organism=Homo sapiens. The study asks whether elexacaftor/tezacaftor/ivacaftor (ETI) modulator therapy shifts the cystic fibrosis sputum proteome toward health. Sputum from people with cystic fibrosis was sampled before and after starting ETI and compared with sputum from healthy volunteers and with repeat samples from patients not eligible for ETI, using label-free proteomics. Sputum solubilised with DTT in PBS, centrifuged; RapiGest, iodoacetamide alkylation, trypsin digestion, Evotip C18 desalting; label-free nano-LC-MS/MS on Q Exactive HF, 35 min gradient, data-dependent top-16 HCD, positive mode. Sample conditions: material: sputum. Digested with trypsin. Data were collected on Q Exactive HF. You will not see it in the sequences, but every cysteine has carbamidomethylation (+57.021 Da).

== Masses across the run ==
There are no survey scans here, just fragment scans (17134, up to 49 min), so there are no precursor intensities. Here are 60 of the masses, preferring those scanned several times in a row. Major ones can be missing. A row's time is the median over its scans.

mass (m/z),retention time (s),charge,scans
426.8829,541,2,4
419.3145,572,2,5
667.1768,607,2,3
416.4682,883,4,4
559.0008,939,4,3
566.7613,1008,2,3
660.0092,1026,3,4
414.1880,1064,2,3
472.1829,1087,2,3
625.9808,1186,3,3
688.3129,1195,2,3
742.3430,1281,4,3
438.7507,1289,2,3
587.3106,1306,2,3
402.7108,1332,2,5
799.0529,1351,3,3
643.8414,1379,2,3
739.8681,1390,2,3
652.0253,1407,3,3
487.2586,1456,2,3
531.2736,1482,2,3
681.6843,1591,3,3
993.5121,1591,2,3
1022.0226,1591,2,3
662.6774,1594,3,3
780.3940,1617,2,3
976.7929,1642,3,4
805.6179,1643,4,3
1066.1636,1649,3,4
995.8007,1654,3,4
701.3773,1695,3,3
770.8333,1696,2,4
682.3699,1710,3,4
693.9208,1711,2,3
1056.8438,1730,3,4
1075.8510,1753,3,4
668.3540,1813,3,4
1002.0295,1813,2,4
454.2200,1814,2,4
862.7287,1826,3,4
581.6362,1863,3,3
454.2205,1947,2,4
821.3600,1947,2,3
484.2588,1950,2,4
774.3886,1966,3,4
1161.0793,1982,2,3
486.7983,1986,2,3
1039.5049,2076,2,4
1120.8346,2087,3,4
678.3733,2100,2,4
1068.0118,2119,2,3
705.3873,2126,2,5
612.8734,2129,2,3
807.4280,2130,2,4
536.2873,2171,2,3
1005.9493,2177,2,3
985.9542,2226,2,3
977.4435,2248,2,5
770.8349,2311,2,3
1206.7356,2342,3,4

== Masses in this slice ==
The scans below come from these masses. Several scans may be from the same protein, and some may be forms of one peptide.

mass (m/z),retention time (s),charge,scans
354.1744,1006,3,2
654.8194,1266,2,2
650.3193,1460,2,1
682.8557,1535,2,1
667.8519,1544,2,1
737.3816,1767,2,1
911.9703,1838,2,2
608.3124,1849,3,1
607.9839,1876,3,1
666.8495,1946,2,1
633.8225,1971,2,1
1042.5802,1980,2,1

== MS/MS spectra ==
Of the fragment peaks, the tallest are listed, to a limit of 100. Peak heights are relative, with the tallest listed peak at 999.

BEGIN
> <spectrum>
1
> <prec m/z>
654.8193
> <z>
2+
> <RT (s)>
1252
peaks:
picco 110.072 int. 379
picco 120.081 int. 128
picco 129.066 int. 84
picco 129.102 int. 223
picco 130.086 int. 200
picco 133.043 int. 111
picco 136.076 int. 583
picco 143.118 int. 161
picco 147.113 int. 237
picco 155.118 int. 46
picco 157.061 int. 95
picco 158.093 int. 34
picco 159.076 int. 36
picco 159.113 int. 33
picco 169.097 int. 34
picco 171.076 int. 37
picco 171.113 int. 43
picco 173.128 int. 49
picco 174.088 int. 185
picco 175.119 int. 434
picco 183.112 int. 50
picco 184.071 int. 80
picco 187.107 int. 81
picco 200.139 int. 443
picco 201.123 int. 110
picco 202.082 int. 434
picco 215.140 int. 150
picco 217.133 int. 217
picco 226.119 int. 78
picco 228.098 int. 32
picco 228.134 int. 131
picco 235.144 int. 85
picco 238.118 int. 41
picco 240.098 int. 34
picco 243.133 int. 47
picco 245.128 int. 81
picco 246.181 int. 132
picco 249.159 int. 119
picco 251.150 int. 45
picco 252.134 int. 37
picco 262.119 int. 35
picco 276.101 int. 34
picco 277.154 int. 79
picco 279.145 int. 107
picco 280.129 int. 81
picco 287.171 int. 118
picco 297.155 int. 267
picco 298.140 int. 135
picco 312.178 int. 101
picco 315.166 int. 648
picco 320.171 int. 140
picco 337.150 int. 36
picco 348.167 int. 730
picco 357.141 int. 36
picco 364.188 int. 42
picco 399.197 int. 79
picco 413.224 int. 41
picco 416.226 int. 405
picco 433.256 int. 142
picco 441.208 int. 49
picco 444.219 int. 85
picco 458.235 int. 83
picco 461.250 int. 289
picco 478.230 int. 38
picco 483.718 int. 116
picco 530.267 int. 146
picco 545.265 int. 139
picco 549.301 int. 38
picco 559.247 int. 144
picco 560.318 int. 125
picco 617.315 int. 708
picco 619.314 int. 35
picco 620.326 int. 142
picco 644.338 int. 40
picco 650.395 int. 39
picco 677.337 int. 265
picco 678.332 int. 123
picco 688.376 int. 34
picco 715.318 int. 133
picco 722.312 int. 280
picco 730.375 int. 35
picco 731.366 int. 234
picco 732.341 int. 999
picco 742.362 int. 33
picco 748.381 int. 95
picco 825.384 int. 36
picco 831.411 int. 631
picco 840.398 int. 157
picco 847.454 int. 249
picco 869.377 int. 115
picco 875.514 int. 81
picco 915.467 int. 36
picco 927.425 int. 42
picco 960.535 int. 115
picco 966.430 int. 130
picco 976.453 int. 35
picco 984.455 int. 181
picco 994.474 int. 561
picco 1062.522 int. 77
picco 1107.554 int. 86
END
Best candidate: NSLYVN[Deamidated]GFTHR
Assignment confidence: very strong, 99%
What each peak is:
175.119  y1
312.178  y2
413.224  y3
617.315  y5
732.341  y6
831.411  y7
994.474  y8
1107.554  y9
202.082  b2
315.166  b3
478.230  b4
158.093  y1-17
715.318  y6-17
184.071  b2-18
297.155  b3-18
298.140  b3-17
559.247  b10-17^2+
174.088  a2
287.171  a3
173.128  int. SL-28
183.112  int. SL-18
201.123  int. SL
249.159  int. LY-28
277.154  int. LY
364.188  int. SLY
110.072  imm. H
120.081  imm. F
136.076  imm. Y

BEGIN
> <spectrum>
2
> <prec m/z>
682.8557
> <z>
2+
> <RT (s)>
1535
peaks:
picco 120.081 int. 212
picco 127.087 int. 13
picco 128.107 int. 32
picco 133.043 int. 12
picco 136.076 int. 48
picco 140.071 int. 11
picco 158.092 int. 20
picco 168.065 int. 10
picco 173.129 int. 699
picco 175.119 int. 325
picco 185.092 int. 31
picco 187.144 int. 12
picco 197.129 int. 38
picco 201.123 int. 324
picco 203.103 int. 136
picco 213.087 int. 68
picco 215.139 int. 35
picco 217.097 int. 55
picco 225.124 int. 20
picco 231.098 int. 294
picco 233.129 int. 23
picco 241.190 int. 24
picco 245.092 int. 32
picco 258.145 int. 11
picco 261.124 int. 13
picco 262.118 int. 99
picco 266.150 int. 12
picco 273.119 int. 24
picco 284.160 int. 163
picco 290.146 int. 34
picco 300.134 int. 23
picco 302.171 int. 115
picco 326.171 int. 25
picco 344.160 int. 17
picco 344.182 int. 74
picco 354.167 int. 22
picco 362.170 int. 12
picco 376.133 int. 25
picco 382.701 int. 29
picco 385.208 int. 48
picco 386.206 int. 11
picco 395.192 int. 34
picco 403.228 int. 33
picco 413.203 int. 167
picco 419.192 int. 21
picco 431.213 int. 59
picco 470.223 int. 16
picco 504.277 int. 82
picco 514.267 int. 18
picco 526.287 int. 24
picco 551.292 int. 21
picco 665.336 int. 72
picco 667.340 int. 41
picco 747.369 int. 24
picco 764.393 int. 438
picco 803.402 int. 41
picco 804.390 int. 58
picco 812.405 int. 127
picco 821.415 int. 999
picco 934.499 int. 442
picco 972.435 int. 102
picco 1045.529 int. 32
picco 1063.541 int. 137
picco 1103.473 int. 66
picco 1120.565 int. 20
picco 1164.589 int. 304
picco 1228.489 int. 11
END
Best candidate: SITELGPYTLDR
Assignment confidence: very strong, 99%
What each peak is:
175.119  y1
290.146  y2
403.228  y3
504.277  y4
667.340  y5
764.393  y6
382.701  y6^2+
821.415  y7
934.499  y8
1063.541  y9
1164.589  y10
201.123  b2
302.171  b3
431.213  b4
158.092  y1-17
273.119  y2-17
386.206  y3-17
747.369  y6-17
803.402  y7-18
804.390  y7-17
1045.529  y9-18
284.160  b3-18
413.203  b4-18
526.287  b5-18
173.129  a2
187.144  int. IT-28
197.129  int. IT-18
203.103  int. TE-28
213.087  int. TE-18
215.139  int. IT
231.098  int. TE
233.129  int. PY-28
261.124  int. PY
326.171  int. ITE-18
344.160  int. PYT-18
344.182  int. ITE
362.170  int. PYT
419.192  int. GPYT
136.076  imm. Y

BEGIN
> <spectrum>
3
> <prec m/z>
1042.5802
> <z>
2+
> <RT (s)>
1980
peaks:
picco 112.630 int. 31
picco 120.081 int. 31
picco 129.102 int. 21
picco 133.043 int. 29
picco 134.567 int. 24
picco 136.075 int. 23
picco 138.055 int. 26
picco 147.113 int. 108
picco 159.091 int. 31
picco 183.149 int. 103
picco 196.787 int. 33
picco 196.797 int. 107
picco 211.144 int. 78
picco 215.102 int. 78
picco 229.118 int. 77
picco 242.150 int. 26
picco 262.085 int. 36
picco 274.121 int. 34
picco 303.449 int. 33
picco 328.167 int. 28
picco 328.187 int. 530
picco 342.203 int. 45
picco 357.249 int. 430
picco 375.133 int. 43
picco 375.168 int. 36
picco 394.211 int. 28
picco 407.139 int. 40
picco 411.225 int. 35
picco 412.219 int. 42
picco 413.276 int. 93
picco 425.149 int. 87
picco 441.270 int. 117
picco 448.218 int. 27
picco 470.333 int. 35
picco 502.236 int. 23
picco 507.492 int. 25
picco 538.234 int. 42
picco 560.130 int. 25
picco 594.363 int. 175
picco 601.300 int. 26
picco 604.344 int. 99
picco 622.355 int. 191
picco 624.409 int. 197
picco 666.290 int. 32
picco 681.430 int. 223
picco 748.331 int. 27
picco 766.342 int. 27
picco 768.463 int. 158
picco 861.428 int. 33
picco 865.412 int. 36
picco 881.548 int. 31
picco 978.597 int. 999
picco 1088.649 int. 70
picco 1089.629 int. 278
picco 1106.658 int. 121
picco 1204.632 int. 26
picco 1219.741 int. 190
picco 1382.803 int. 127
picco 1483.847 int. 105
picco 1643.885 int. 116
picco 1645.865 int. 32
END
Best candidate: VDLLCTYLQPLSGPGLPIK
Assignment confidence: very strong, 99%
What each peak is:
147.113  y1
357.249  y3
470.333  y4
624.409  y6
681.430  y7
768.463  y8
881.548  y9
978.597  y10
1106.658  y11
1219.741  y12
1382.803  y13
1483.847  y14
1643.885  y15
215.102  b2
328.187  b3
441.270  b4
601.300  b5
865.412  b7
129.102  y1-18
1088.649  y11-18
1089.629  y11-17
413.276  a4
183.149  int. PL-28
211.144  int. PL
229.118  int. DL
242.150  int. LQ
262.085  int. CT
274.121  int. LC
342.203  int. DLL
375.168  int. LCT
407.139  int. CTY-18
425.149  int. CTY
502.236  int. DLLC
538.234  int. LCTY
133.043  imm. C(cam)
136.075  imm. Y

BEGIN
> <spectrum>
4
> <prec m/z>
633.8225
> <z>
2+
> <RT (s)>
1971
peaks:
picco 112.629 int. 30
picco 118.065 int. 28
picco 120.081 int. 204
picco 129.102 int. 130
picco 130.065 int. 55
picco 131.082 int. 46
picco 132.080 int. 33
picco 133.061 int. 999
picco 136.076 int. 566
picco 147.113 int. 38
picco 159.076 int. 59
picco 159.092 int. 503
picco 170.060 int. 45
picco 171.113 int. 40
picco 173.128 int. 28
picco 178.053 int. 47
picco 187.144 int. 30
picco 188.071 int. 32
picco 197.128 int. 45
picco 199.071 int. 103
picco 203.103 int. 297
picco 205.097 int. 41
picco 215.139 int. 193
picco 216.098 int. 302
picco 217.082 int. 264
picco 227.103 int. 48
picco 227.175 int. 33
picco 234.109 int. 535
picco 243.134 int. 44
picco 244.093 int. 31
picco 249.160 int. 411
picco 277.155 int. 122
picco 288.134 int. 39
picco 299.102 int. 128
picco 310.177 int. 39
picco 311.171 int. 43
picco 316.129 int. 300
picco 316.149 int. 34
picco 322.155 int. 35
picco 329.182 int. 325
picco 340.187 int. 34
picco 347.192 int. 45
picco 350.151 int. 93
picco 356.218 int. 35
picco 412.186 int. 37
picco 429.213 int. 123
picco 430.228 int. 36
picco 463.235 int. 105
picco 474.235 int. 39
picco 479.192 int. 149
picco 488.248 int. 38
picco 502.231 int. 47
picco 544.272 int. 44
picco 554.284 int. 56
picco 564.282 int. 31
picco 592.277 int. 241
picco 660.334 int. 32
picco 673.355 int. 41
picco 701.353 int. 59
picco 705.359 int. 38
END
Best candidate: LYWELSQLTN
Assignment confidence: very strong, 99%
What each peak is:
133.061  y1
234.109  y2
347.192  y3
277.155  b2
463.235  b3
592.277  b4
705.359  b5
216.098  y2-18
217.082  y2-17
329.182  y3-18
544.272  y5-18
249.160  a2
564.282  a4
187.144  int. LT-28
197.128  int. LT-18
215.139  int. LT
243.134  int. EL
288.134  int. WE-28
316.129  int. WE
322.155  int. YW-28
350.151  int. YW
429.213  int. WEL
430.228  int. SQLT
479.192  int. YWE
136.076  imm. Y
159.092  imm. W

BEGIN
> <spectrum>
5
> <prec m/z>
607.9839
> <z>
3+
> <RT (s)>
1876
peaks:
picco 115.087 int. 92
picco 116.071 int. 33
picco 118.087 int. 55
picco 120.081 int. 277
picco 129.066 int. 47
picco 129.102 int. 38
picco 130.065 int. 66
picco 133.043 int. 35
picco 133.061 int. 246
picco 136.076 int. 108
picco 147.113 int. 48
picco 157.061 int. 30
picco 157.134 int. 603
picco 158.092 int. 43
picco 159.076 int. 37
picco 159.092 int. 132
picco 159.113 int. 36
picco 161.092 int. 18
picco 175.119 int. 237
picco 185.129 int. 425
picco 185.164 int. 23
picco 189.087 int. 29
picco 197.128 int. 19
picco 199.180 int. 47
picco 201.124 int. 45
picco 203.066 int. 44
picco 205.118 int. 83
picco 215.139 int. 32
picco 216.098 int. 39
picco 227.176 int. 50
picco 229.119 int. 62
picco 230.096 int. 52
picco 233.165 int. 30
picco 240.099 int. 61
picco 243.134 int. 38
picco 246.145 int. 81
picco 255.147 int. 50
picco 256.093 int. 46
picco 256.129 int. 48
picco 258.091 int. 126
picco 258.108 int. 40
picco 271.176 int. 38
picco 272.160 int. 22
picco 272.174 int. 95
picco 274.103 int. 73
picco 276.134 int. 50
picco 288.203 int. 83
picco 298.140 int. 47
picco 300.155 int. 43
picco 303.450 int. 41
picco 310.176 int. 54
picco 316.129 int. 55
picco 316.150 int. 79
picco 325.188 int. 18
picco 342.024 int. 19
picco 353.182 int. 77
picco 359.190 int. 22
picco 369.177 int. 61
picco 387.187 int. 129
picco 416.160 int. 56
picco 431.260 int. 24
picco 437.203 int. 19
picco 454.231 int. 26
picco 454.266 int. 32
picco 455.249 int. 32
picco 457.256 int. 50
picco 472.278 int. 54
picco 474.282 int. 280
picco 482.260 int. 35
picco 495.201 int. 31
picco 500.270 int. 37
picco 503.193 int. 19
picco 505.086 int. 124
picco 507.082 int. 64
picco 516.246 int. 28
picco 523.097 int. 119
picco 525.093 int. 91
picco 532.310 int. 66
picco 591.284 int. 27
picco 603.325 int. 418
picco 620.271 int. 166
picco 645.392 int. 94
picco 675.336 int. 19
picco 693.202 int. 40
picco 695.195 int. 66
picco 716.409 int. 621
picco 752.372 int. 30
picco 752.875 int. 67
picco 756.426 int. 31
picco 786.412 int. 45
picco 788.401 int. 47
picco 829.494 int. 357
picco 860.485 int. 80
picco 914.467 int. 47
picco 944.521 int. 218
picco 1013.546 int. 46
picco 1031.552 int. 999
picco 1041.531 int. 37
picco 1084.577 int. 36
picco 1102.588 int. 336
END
Best candidate: EQLYWELSQLTNGIK
Assignment confidence: strong, 90%
What each peak is:
147.113  y1
159.113  y3^2+
431.260  y4
532.310  y5
645.392  y6
860.485  y8
258.108  b2
129.102  y1-18
756.426  y7-17
240.099  b2-18
353.182  b3-18
516.246  b4-18
136.076  imm. Y
159.092  imm. W
Likely also present: LASDLLEWIR (2+), giving y1 175.119, b2 185.129, b3 272.160, y2 288.203, b4 387.187, y3 474.282, b5 500.270, y4 603.325, y5 716.409, y6 829.494, y7 944.521, y8 1031.552, y9 1102.588

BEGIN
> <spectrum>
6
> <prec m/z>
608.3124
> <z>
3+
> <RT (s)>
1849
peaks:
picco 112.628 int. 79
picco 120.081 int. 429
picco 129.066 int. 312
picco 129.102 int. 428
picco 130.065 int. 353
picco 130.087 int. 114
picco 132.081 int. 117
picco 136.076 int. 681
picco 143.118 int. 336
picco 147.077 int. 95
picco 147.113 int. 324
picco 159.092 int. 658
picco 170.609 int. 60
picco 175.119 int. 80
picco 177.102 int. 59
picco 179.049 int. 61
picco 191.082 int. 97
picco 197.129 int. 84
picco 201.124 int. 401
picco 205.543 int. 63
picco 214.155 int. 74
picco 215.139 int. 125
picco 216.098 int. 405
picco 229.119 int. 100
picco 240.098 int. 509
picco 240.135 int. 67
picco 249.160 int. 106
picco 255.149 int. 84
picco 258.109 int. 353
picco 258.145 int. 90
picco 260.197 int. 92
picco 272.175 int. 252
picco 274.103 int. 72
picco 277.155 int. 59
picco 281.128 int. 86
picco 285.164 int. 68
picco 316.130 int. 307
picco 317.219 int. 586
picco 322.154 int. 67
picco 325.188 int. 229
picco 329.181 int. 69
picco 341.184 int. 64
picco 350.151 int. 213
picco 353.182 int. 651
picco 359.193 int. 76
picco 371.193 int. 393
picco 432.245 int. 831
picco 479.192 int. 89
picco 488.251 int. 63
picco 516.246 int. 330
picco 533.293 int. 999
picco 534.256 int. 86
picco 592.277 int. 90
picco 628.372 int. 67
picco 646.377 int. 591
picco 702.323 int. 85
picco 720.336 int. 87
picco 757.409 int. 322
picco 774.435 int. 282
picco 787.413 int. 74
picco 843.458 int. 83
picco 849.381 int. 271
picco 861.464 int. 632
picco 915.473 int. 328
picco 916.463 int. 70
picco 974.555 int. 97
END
Relative to scan 5, this peptide measures about 0.99 Da heavier. The peaks in common include scan 5's b2 and y1. Shifted by that mass: scan 5's y4 to 432.245, y5 to 533.293, y6 to 646.377, y8 to 861.464.
Best candidate: EQLYWELSQLTN[Deamidated]GIK
Assignment confidence: very strong, 99%
What each peak is:
147.113  y1
260.197  y2
317.219  y3
432.245  y4
533.293  y5
646.377  y6
774.435  y7
861.464  y8
974.555  y9
258.109  b2
371.193  b3
534.256  b4
720.336  b5
849.381  b6
129.102  y1-18
130.087  y1-17
258.145  y5-18^2+
628.372  y6-18
757.409  y7-17
843.458  y8-18
240.098  b2-18
353.182  b3-18
516.246  b4-18
702.323  b5-18
197.129  int. LT-18
201.124  int. LS
215.139  int. LT
216.098  int. SQ
249.160  int. LY-28
274.103  int. TN[Deamidated]G
277.155  int. LY
316.130  int. WE
322.154  int. YW-28
329.181  int. LSQ
350.151  int. YW
479.192  int. YWE
592.277  int. LYWE
136.076  imm. Y
159.092  imm. W

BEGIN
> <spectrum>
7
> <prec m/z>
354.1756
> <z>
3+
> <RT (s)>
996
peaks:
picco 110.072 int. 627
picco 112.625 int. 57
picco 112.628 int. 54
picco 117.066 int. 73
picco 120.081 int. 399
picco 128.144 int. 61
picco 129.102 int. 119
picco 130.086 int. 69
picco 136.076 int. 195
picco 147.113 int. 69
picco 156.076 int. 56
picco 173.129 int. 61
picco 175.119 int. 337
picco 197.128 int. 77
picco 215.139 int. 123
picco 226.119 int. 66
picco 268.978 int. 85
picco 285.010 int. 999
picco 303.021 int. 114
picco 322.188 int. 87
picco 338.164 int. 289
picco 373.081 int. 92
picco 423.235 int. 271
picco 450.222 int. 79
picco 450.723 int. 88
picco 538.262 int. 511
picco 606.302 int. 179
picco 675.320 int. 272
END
Best candidate: GSQLHDTFR
Assignment confidence: very strong, 99%
What each peak is:
175.119  y1
322.188  y2
423.235  y3
538.262  y4
675.320  y5
338.164  y5^2+
450.222  y7-17^2+
117.066  a2
110.072  imm. H
120.081  imm. F
450.723  y7-17^2+ iso1

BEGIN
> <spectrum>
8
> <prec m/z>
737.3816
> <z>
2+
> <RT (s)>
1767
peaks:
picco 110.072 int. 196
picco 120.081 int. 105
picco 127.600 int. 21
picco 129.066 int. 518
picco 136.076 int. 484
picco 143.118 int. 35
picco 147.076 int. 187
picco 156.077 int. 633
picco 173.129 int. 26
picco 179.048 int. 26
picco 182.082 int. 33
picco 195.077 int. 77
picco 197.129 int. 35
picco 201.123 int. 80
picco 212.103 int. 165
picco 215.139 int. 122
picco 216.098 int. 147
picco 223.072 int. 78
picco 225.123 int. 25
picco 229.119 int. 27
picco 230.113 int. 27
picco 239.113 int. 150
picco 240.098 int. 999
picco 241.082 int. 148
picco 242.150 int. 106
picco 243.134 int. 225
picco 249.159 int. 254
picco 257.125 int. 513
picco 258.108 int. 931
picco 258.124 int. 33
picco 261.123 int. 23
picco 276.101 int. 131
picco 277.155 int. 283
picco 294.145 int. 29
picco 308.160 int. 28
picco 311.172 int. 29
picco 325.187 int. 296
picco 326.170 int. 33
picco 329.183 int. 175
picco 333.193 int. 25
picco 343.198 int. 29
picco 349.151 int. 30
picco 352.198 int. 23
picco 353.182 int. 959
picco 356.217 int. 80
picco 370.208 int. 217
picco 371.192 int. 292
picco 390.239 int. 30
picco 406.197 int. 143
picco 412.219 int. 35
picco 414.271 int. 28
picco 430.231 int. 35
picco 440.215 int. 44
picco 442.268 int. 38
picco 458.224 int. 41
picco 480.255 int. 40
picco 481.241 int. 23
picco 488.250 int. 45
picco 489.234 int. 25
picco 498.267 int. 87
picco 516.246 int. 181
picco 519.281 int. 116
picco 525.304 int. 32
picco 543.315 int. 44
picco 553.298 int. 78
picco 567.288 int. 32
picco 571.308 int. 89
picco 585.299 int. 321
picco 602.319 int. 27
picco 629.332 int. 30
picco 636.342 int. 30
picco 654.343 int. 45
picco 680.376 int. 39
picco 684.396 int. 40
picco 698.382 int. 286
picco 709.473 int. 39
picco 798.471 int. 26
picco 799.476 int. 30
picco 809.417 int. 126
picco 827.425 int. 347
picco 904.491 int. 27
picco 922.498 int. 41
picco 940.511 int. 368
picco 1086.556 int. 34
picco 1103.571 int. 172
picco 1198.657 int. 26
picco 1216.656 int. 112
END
Best candidate: EQLYLELSQLTH
Assignment confidence: very strong, 99%
What each peak is:
156.077  y1
257.125  y2
370.208  y3
498.267  y4
585.299  y5
698.382  y6
827.425  y7
940.511  y8
1103.571  y9
1216.656  y10
258.108  b2
371.192  b3
239.113  y2-18
352.198  y3-18
480.255  y4-18
481.241  y4-17
567.288  y5-18
680.376  y6-18
809.417  y7-18
922.498  y8-18
1198.657  y10-18
240.098  b2-18
241.082  b2-17
353.182  b3-18
516.246  b4-18
629.332  b5-18
1086.556  b9-18
230.113  a2
343.198  a3
173.129  int. LS-28
197.129  int. LT-18
201.123  int. LS
215.139  int. LT
216.098  int. SQ
225.123  int. LE-18
242.150  int. QL
243.134  int. LE
249.159  int. LY-28
277.155  int. LY
311.172  int. LSQ-18
329.183  int. LSQ
356.217  int. LEL
390.239  int. LYL
406.197  int. YLE
430.231  int. SQLT
442.268  int. LSQL
458.224  int. ELSQ
519.281  int. LYLE
110.072  imm. H
136.076  imm. Y

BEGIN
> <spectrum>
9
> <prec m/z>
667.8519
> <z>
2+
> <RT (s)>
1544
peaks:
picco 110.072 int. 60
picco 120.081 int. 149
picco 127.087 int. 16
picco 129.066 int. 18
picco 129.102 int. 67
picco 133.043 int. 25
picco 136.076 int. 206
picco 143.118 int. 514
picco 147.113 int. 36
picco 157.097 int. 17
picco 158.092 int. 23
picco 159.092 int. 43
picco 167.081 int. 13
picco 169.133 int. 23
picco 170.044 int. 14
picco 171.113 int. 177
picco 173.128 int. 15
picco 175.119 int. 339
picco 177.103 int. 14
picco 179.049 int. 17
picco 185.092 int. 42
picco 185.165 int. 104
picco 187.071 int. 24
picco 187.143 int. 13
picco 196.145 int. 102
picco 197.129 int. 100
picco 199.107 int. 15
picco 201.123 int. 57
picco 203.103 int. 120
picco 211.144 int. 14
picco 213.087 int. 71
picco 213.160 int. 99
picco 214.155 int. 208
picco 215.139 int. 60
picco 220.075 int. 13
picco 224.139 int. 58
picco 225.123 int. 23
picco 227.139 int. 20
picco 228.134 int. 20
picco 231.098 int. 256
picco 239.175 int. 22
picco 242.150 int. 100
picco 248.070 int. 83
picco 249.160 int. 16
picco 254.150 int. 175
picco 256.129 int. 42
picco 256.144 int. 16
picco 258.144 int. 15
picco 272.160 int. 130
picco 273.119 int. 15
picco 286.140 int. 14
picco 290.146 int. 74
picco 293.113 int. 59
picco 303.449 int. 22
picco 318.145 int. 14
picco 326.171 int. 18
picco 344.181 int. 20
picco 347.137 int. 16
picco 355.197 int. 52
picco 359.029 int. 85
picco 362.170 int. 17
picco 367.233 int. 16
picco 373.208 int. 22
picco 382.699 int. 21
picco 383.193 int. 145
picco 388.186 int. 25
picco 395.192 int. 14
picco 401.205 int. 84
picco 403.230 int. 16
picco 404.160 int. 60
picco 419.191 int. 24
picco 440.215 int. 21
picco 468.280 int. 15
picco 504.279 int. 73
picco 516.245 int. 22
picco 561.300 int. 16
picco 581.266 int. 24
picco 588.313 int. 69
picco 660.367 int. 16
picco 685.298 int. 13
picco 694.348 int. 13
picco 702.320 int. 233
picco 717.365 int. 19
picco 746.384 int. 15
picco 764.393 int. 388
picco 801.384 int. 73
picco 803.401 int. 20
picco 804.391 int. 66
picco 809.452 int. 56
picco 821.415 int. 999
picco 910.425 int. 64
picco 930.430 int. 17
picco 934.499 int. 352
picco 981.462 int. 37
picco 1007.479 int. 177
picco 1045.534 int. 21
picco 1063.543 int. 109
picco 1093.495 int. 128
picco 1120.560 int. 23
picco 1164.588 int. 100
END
Best candidate: GITELGPYTLDR
Assignment confidence: very strong, 99%
What each peak is:
175.119  y1
290.146  y2
403.230  y3
504.279  y4
764.393  y6
382.699  y6^2+
821.415  y7
934.499  y8
1063.543  y9
1164.588  y10
171.113  b2
272.160  b3
401.205  b4
158.092  y1-17
273.119  y2-17
746.384  y6-18
803.401  y7-18
804.391  y7-17
1045.534  y9-18
254.150  b3-18
383.193  b4-18
143.118  a2
373.208  a4
187.143  int. IT-28
197.129  int. IT-18
203.103  int. TE-28
213.087  int. TE-18
215.139  int. IT
231.098  int. TE
318.145  int. GPY
326.171  int. ITE-18
344.181  int. ITE
362.170  int. PYT
419.191  int. GPYT
136.076  imm. Y

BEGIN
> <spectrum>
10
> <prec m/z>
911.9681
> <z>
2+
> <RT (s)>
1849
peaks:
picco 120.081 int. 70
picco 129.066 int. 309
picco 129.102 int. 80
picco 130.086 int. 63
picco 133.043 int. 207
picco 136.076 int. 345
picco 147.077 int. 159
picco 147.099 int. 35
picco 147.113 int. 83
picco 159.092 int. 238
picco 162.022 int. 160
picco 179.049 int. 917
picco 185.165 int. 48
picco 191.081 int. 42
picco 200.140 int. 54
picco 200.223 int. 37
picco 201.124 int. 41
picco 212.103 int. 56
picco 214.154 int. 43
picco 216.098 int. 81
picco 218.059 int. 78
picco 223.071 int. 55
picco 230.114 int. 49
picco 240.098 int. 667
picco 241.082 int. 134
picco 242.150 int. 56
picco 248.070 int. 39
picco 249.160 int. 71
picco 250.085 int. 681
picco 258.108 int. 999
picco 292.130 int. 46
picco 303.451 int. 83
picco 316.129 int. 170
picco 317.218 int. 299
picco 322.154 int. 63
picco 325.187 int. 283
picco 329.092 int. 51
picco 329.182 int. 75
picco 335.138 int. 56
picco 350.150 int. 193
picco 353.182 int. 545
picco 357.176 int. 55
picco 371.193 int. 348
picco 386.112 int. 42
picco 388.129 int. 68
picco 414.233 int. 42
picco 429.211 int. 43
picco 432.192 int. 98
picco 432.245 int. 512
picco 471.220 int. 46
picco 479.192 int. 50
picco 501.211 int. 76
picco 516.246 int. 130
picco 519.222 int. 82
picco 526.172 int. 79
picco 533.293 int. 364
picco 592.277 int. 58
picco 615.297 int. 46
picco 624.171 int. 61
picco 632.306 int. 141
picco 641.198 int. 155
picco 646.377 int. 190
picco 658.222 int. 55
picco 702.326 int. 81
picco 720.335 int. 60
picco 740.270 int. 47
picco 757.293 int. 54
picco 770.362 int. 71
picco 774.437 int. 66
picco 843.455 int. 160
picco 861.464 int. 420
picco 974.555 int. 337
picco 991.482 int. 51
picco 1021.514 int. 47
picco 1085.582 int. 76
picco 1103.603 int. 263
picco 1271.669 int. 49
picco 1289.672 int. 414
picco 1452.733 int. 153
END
The same neutral mass as scan 6, in a different charge state and at about the same time. Shared peaks include that scan's y1, y3, y4, y5, y6, y7, y8 and y9.
Best candidate: EQLYWELSQLTN[Deamidated]GIK
Assignment confidence: very strong, 99%
What each peak is:
147.113  y1
317.218  y3
432.245  y4
533.293  y5
646.377  y6
774.437  y7
861.464  y8
974.555  y9
1103.603  y10
1289.672  y11
1452.733  y12
258.108  b2
371.193  b3
720.335  b5
129.102  y1-18
130.086  y1-17
414.233  y4-18
843.455  y8-18
1085.582  y10-18
1271.669  y11-18
240.098  b2-18
241.082  b2-17
353.182  b3-18
516.246  b4-18
702.326  b5-18
230.114  a2
201.124  int. LS
214.154  int. QL-28
216.098  int. SQ
242.150  int. QL
316.129  int. WE
322.154  int. YW-28
329.182  int. LSQ
350.150  int. YW
429.211  int. WEL
479.192  int. YWE
592.277  int. LYWE
136.076  imm. Y
159.092  imm. W

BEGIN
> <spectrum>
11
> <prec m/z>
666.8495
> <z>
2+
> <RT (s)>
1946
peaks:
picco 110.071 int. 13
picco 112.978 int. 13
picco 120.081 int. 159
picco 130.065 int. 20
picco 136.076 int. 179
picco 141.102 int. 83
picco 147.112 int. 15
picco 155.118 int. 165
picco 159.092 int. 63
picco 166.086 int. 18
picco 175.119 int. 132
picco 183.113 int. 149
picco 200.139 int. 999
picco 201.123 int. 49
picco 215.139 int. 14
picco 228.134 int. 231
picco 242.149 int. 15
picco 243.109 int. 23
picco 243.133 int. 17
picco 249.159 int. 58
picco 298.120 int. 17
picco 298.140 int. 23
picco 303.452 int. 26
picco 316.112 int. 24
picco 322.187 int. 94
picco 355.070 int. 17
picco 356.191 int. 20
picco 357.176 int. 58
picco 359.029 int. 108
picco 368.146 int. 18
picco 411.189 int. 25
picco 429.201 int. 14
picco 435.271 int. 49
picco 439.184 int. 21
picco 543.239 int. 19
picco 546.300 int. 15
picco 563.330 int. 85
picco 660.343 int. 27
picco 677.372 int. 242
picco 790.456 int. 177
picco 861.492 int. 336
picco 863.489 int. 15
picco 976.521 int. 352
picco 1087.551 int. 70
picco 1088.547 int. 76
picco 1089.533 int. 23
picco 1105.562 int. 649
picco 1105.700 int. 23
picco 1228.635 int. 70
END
Best candidate: NIEDALNQLFR
Assignment confidence: very strong, 99%
What each peak is:
175.119  y1
322.187  y2
435.271  y3
563.330  y4
677.372  y5
790.456  y6
861.492  y7
976.521  y8
1105.562  y9
228.134  b2
357.176  b3
543.239  b5
546.300  y4-17
660.343  y5-17
1087.551  y9-18
200.139  a2
215.139  int. IE-28
242.149  int. QL
243.109  int. NQ
243.133  int. IE
316.112  int. EDA
356.191  int. LNQ
429.201  int. IEDA
120.081  imm. F
1088.547  y9-18 iso1

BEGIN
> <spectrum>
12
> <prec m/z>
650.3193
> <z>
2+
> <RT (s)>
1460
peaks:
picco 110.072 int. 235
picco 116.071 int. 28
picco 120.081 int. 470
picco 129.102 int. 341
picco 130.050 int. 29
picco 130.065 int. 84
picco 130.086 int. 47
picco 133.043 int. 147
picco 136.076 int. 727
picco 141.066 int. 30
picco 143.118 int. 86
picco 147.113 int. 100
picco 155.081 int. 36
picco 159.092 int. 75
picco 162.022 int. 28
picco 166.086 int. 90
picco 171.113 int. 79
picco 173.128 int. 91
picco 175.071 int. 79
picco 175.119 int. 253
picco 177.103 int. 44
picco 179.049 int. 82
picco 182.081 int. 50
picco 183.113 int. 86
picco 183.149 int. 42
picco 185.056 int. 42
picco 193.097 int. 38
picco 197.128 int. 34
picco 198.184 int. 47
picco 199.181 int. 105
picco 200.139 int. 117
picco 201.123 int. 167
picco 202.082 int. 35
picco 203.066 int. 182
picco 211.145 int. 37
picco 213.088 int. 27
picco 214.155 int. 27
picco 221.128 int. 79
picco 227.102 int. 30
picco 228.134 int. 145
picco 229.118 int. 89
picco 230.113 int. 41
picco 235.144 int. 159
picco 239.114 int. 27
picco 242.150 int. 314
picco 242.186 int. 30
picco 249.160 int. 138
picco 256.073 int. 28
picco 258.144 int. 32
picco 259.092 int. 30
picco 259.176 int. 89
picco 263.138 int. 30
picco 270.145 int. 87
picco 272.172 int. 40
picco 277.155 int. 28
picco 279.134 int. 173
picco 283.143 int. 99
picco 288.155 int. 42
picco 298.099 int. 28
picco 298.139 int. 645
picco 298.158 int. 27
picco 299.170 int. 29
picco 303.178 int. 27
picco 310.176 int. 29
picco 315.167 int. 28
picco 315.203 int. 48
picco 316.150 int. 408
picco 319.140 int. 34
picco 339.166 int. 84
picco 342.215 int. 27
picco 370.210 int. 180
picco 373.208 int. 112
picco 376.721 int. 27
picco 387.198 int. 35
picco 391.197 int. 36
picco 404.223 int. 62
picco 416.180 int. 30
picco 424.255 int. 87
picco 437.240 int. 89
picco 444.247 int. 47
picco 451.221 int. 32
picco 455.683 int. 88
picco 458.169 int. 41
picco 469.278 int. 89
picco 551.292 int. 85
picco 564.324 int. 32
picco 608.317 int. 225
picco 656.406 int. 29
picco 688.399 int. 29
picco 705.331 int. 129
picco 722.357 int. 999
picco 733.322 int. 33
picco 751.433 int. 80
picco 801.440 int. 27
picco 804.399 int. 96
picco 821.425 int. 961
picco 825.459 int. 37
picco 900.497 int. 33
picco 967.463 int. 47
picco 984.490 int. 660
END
Best candidate: DSLYVNGFTQR
Assignment confidence: very strong, 99%
What each peak is:
175.119  y1
303.178  y2
404.223  y3
551.292  y4
608.317  y5
722.357  y6
821.425  y7
984.490  y8
203.066  b2
316.150  b3
387.198  y3-17
705.331  y6-17
804.399  y7-17
967.463  y8-17
185.056  b2-18
298.139  b3-18
175.071  a2
288.155  a3
173.128  int. SL-28
183.113  int. SL-18
201.123  int. SL
230.113  int. TQ
235.144  int. YV-28
249.160  int. LY-28
263.138  int. YV
277.155  int. LY
319.140  int. NGF
120.081  imm. F
136.076  imm. Y

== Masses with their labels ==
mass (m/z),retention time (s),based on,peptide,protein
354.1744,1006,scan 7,GSQLHDTFR,MUC16
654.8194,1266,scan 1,NSLYVN[Deamidated]GFTHR,MUC16
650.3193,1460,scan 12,DSLYVNGFTQR,MUC16
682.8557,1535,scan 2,SITELGPYTLDR,MUC16
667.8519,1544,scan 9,GITELGPYTLDR,MUC16
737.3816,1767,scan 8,EQLYLELSQLTH,MUC16
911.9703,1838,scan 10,EQLYWELSQLTN[Deamidated]GIK,MUC16
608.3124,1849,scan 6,EQLYWELSQLTN[Deamidated]GIK,MUC16
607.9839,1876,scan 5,EQLYWELSQLTNGIK,MUC16
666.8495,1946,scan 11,NIEDALNQLFR,MUC16
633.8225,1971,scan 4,LYWELSQLTN,MUC16
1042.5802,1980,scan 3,VDLLCTYLQPLSGPGLPIK,MUC16

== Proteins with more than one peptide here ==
- Scans 1, 2, 3, 4, 5, 6, 7, 8, 9, 10, 11 and 12: 10 peptides of Mucin-16 (MUC16, Q8WXI7). These scans cover residues 12184-12194, 12476-12485, 12630-12644, 13265-13287, 13421-13432, 13876-13887, 13992-14010, 14240-14248 and 14352-14362 of its 14507 residues.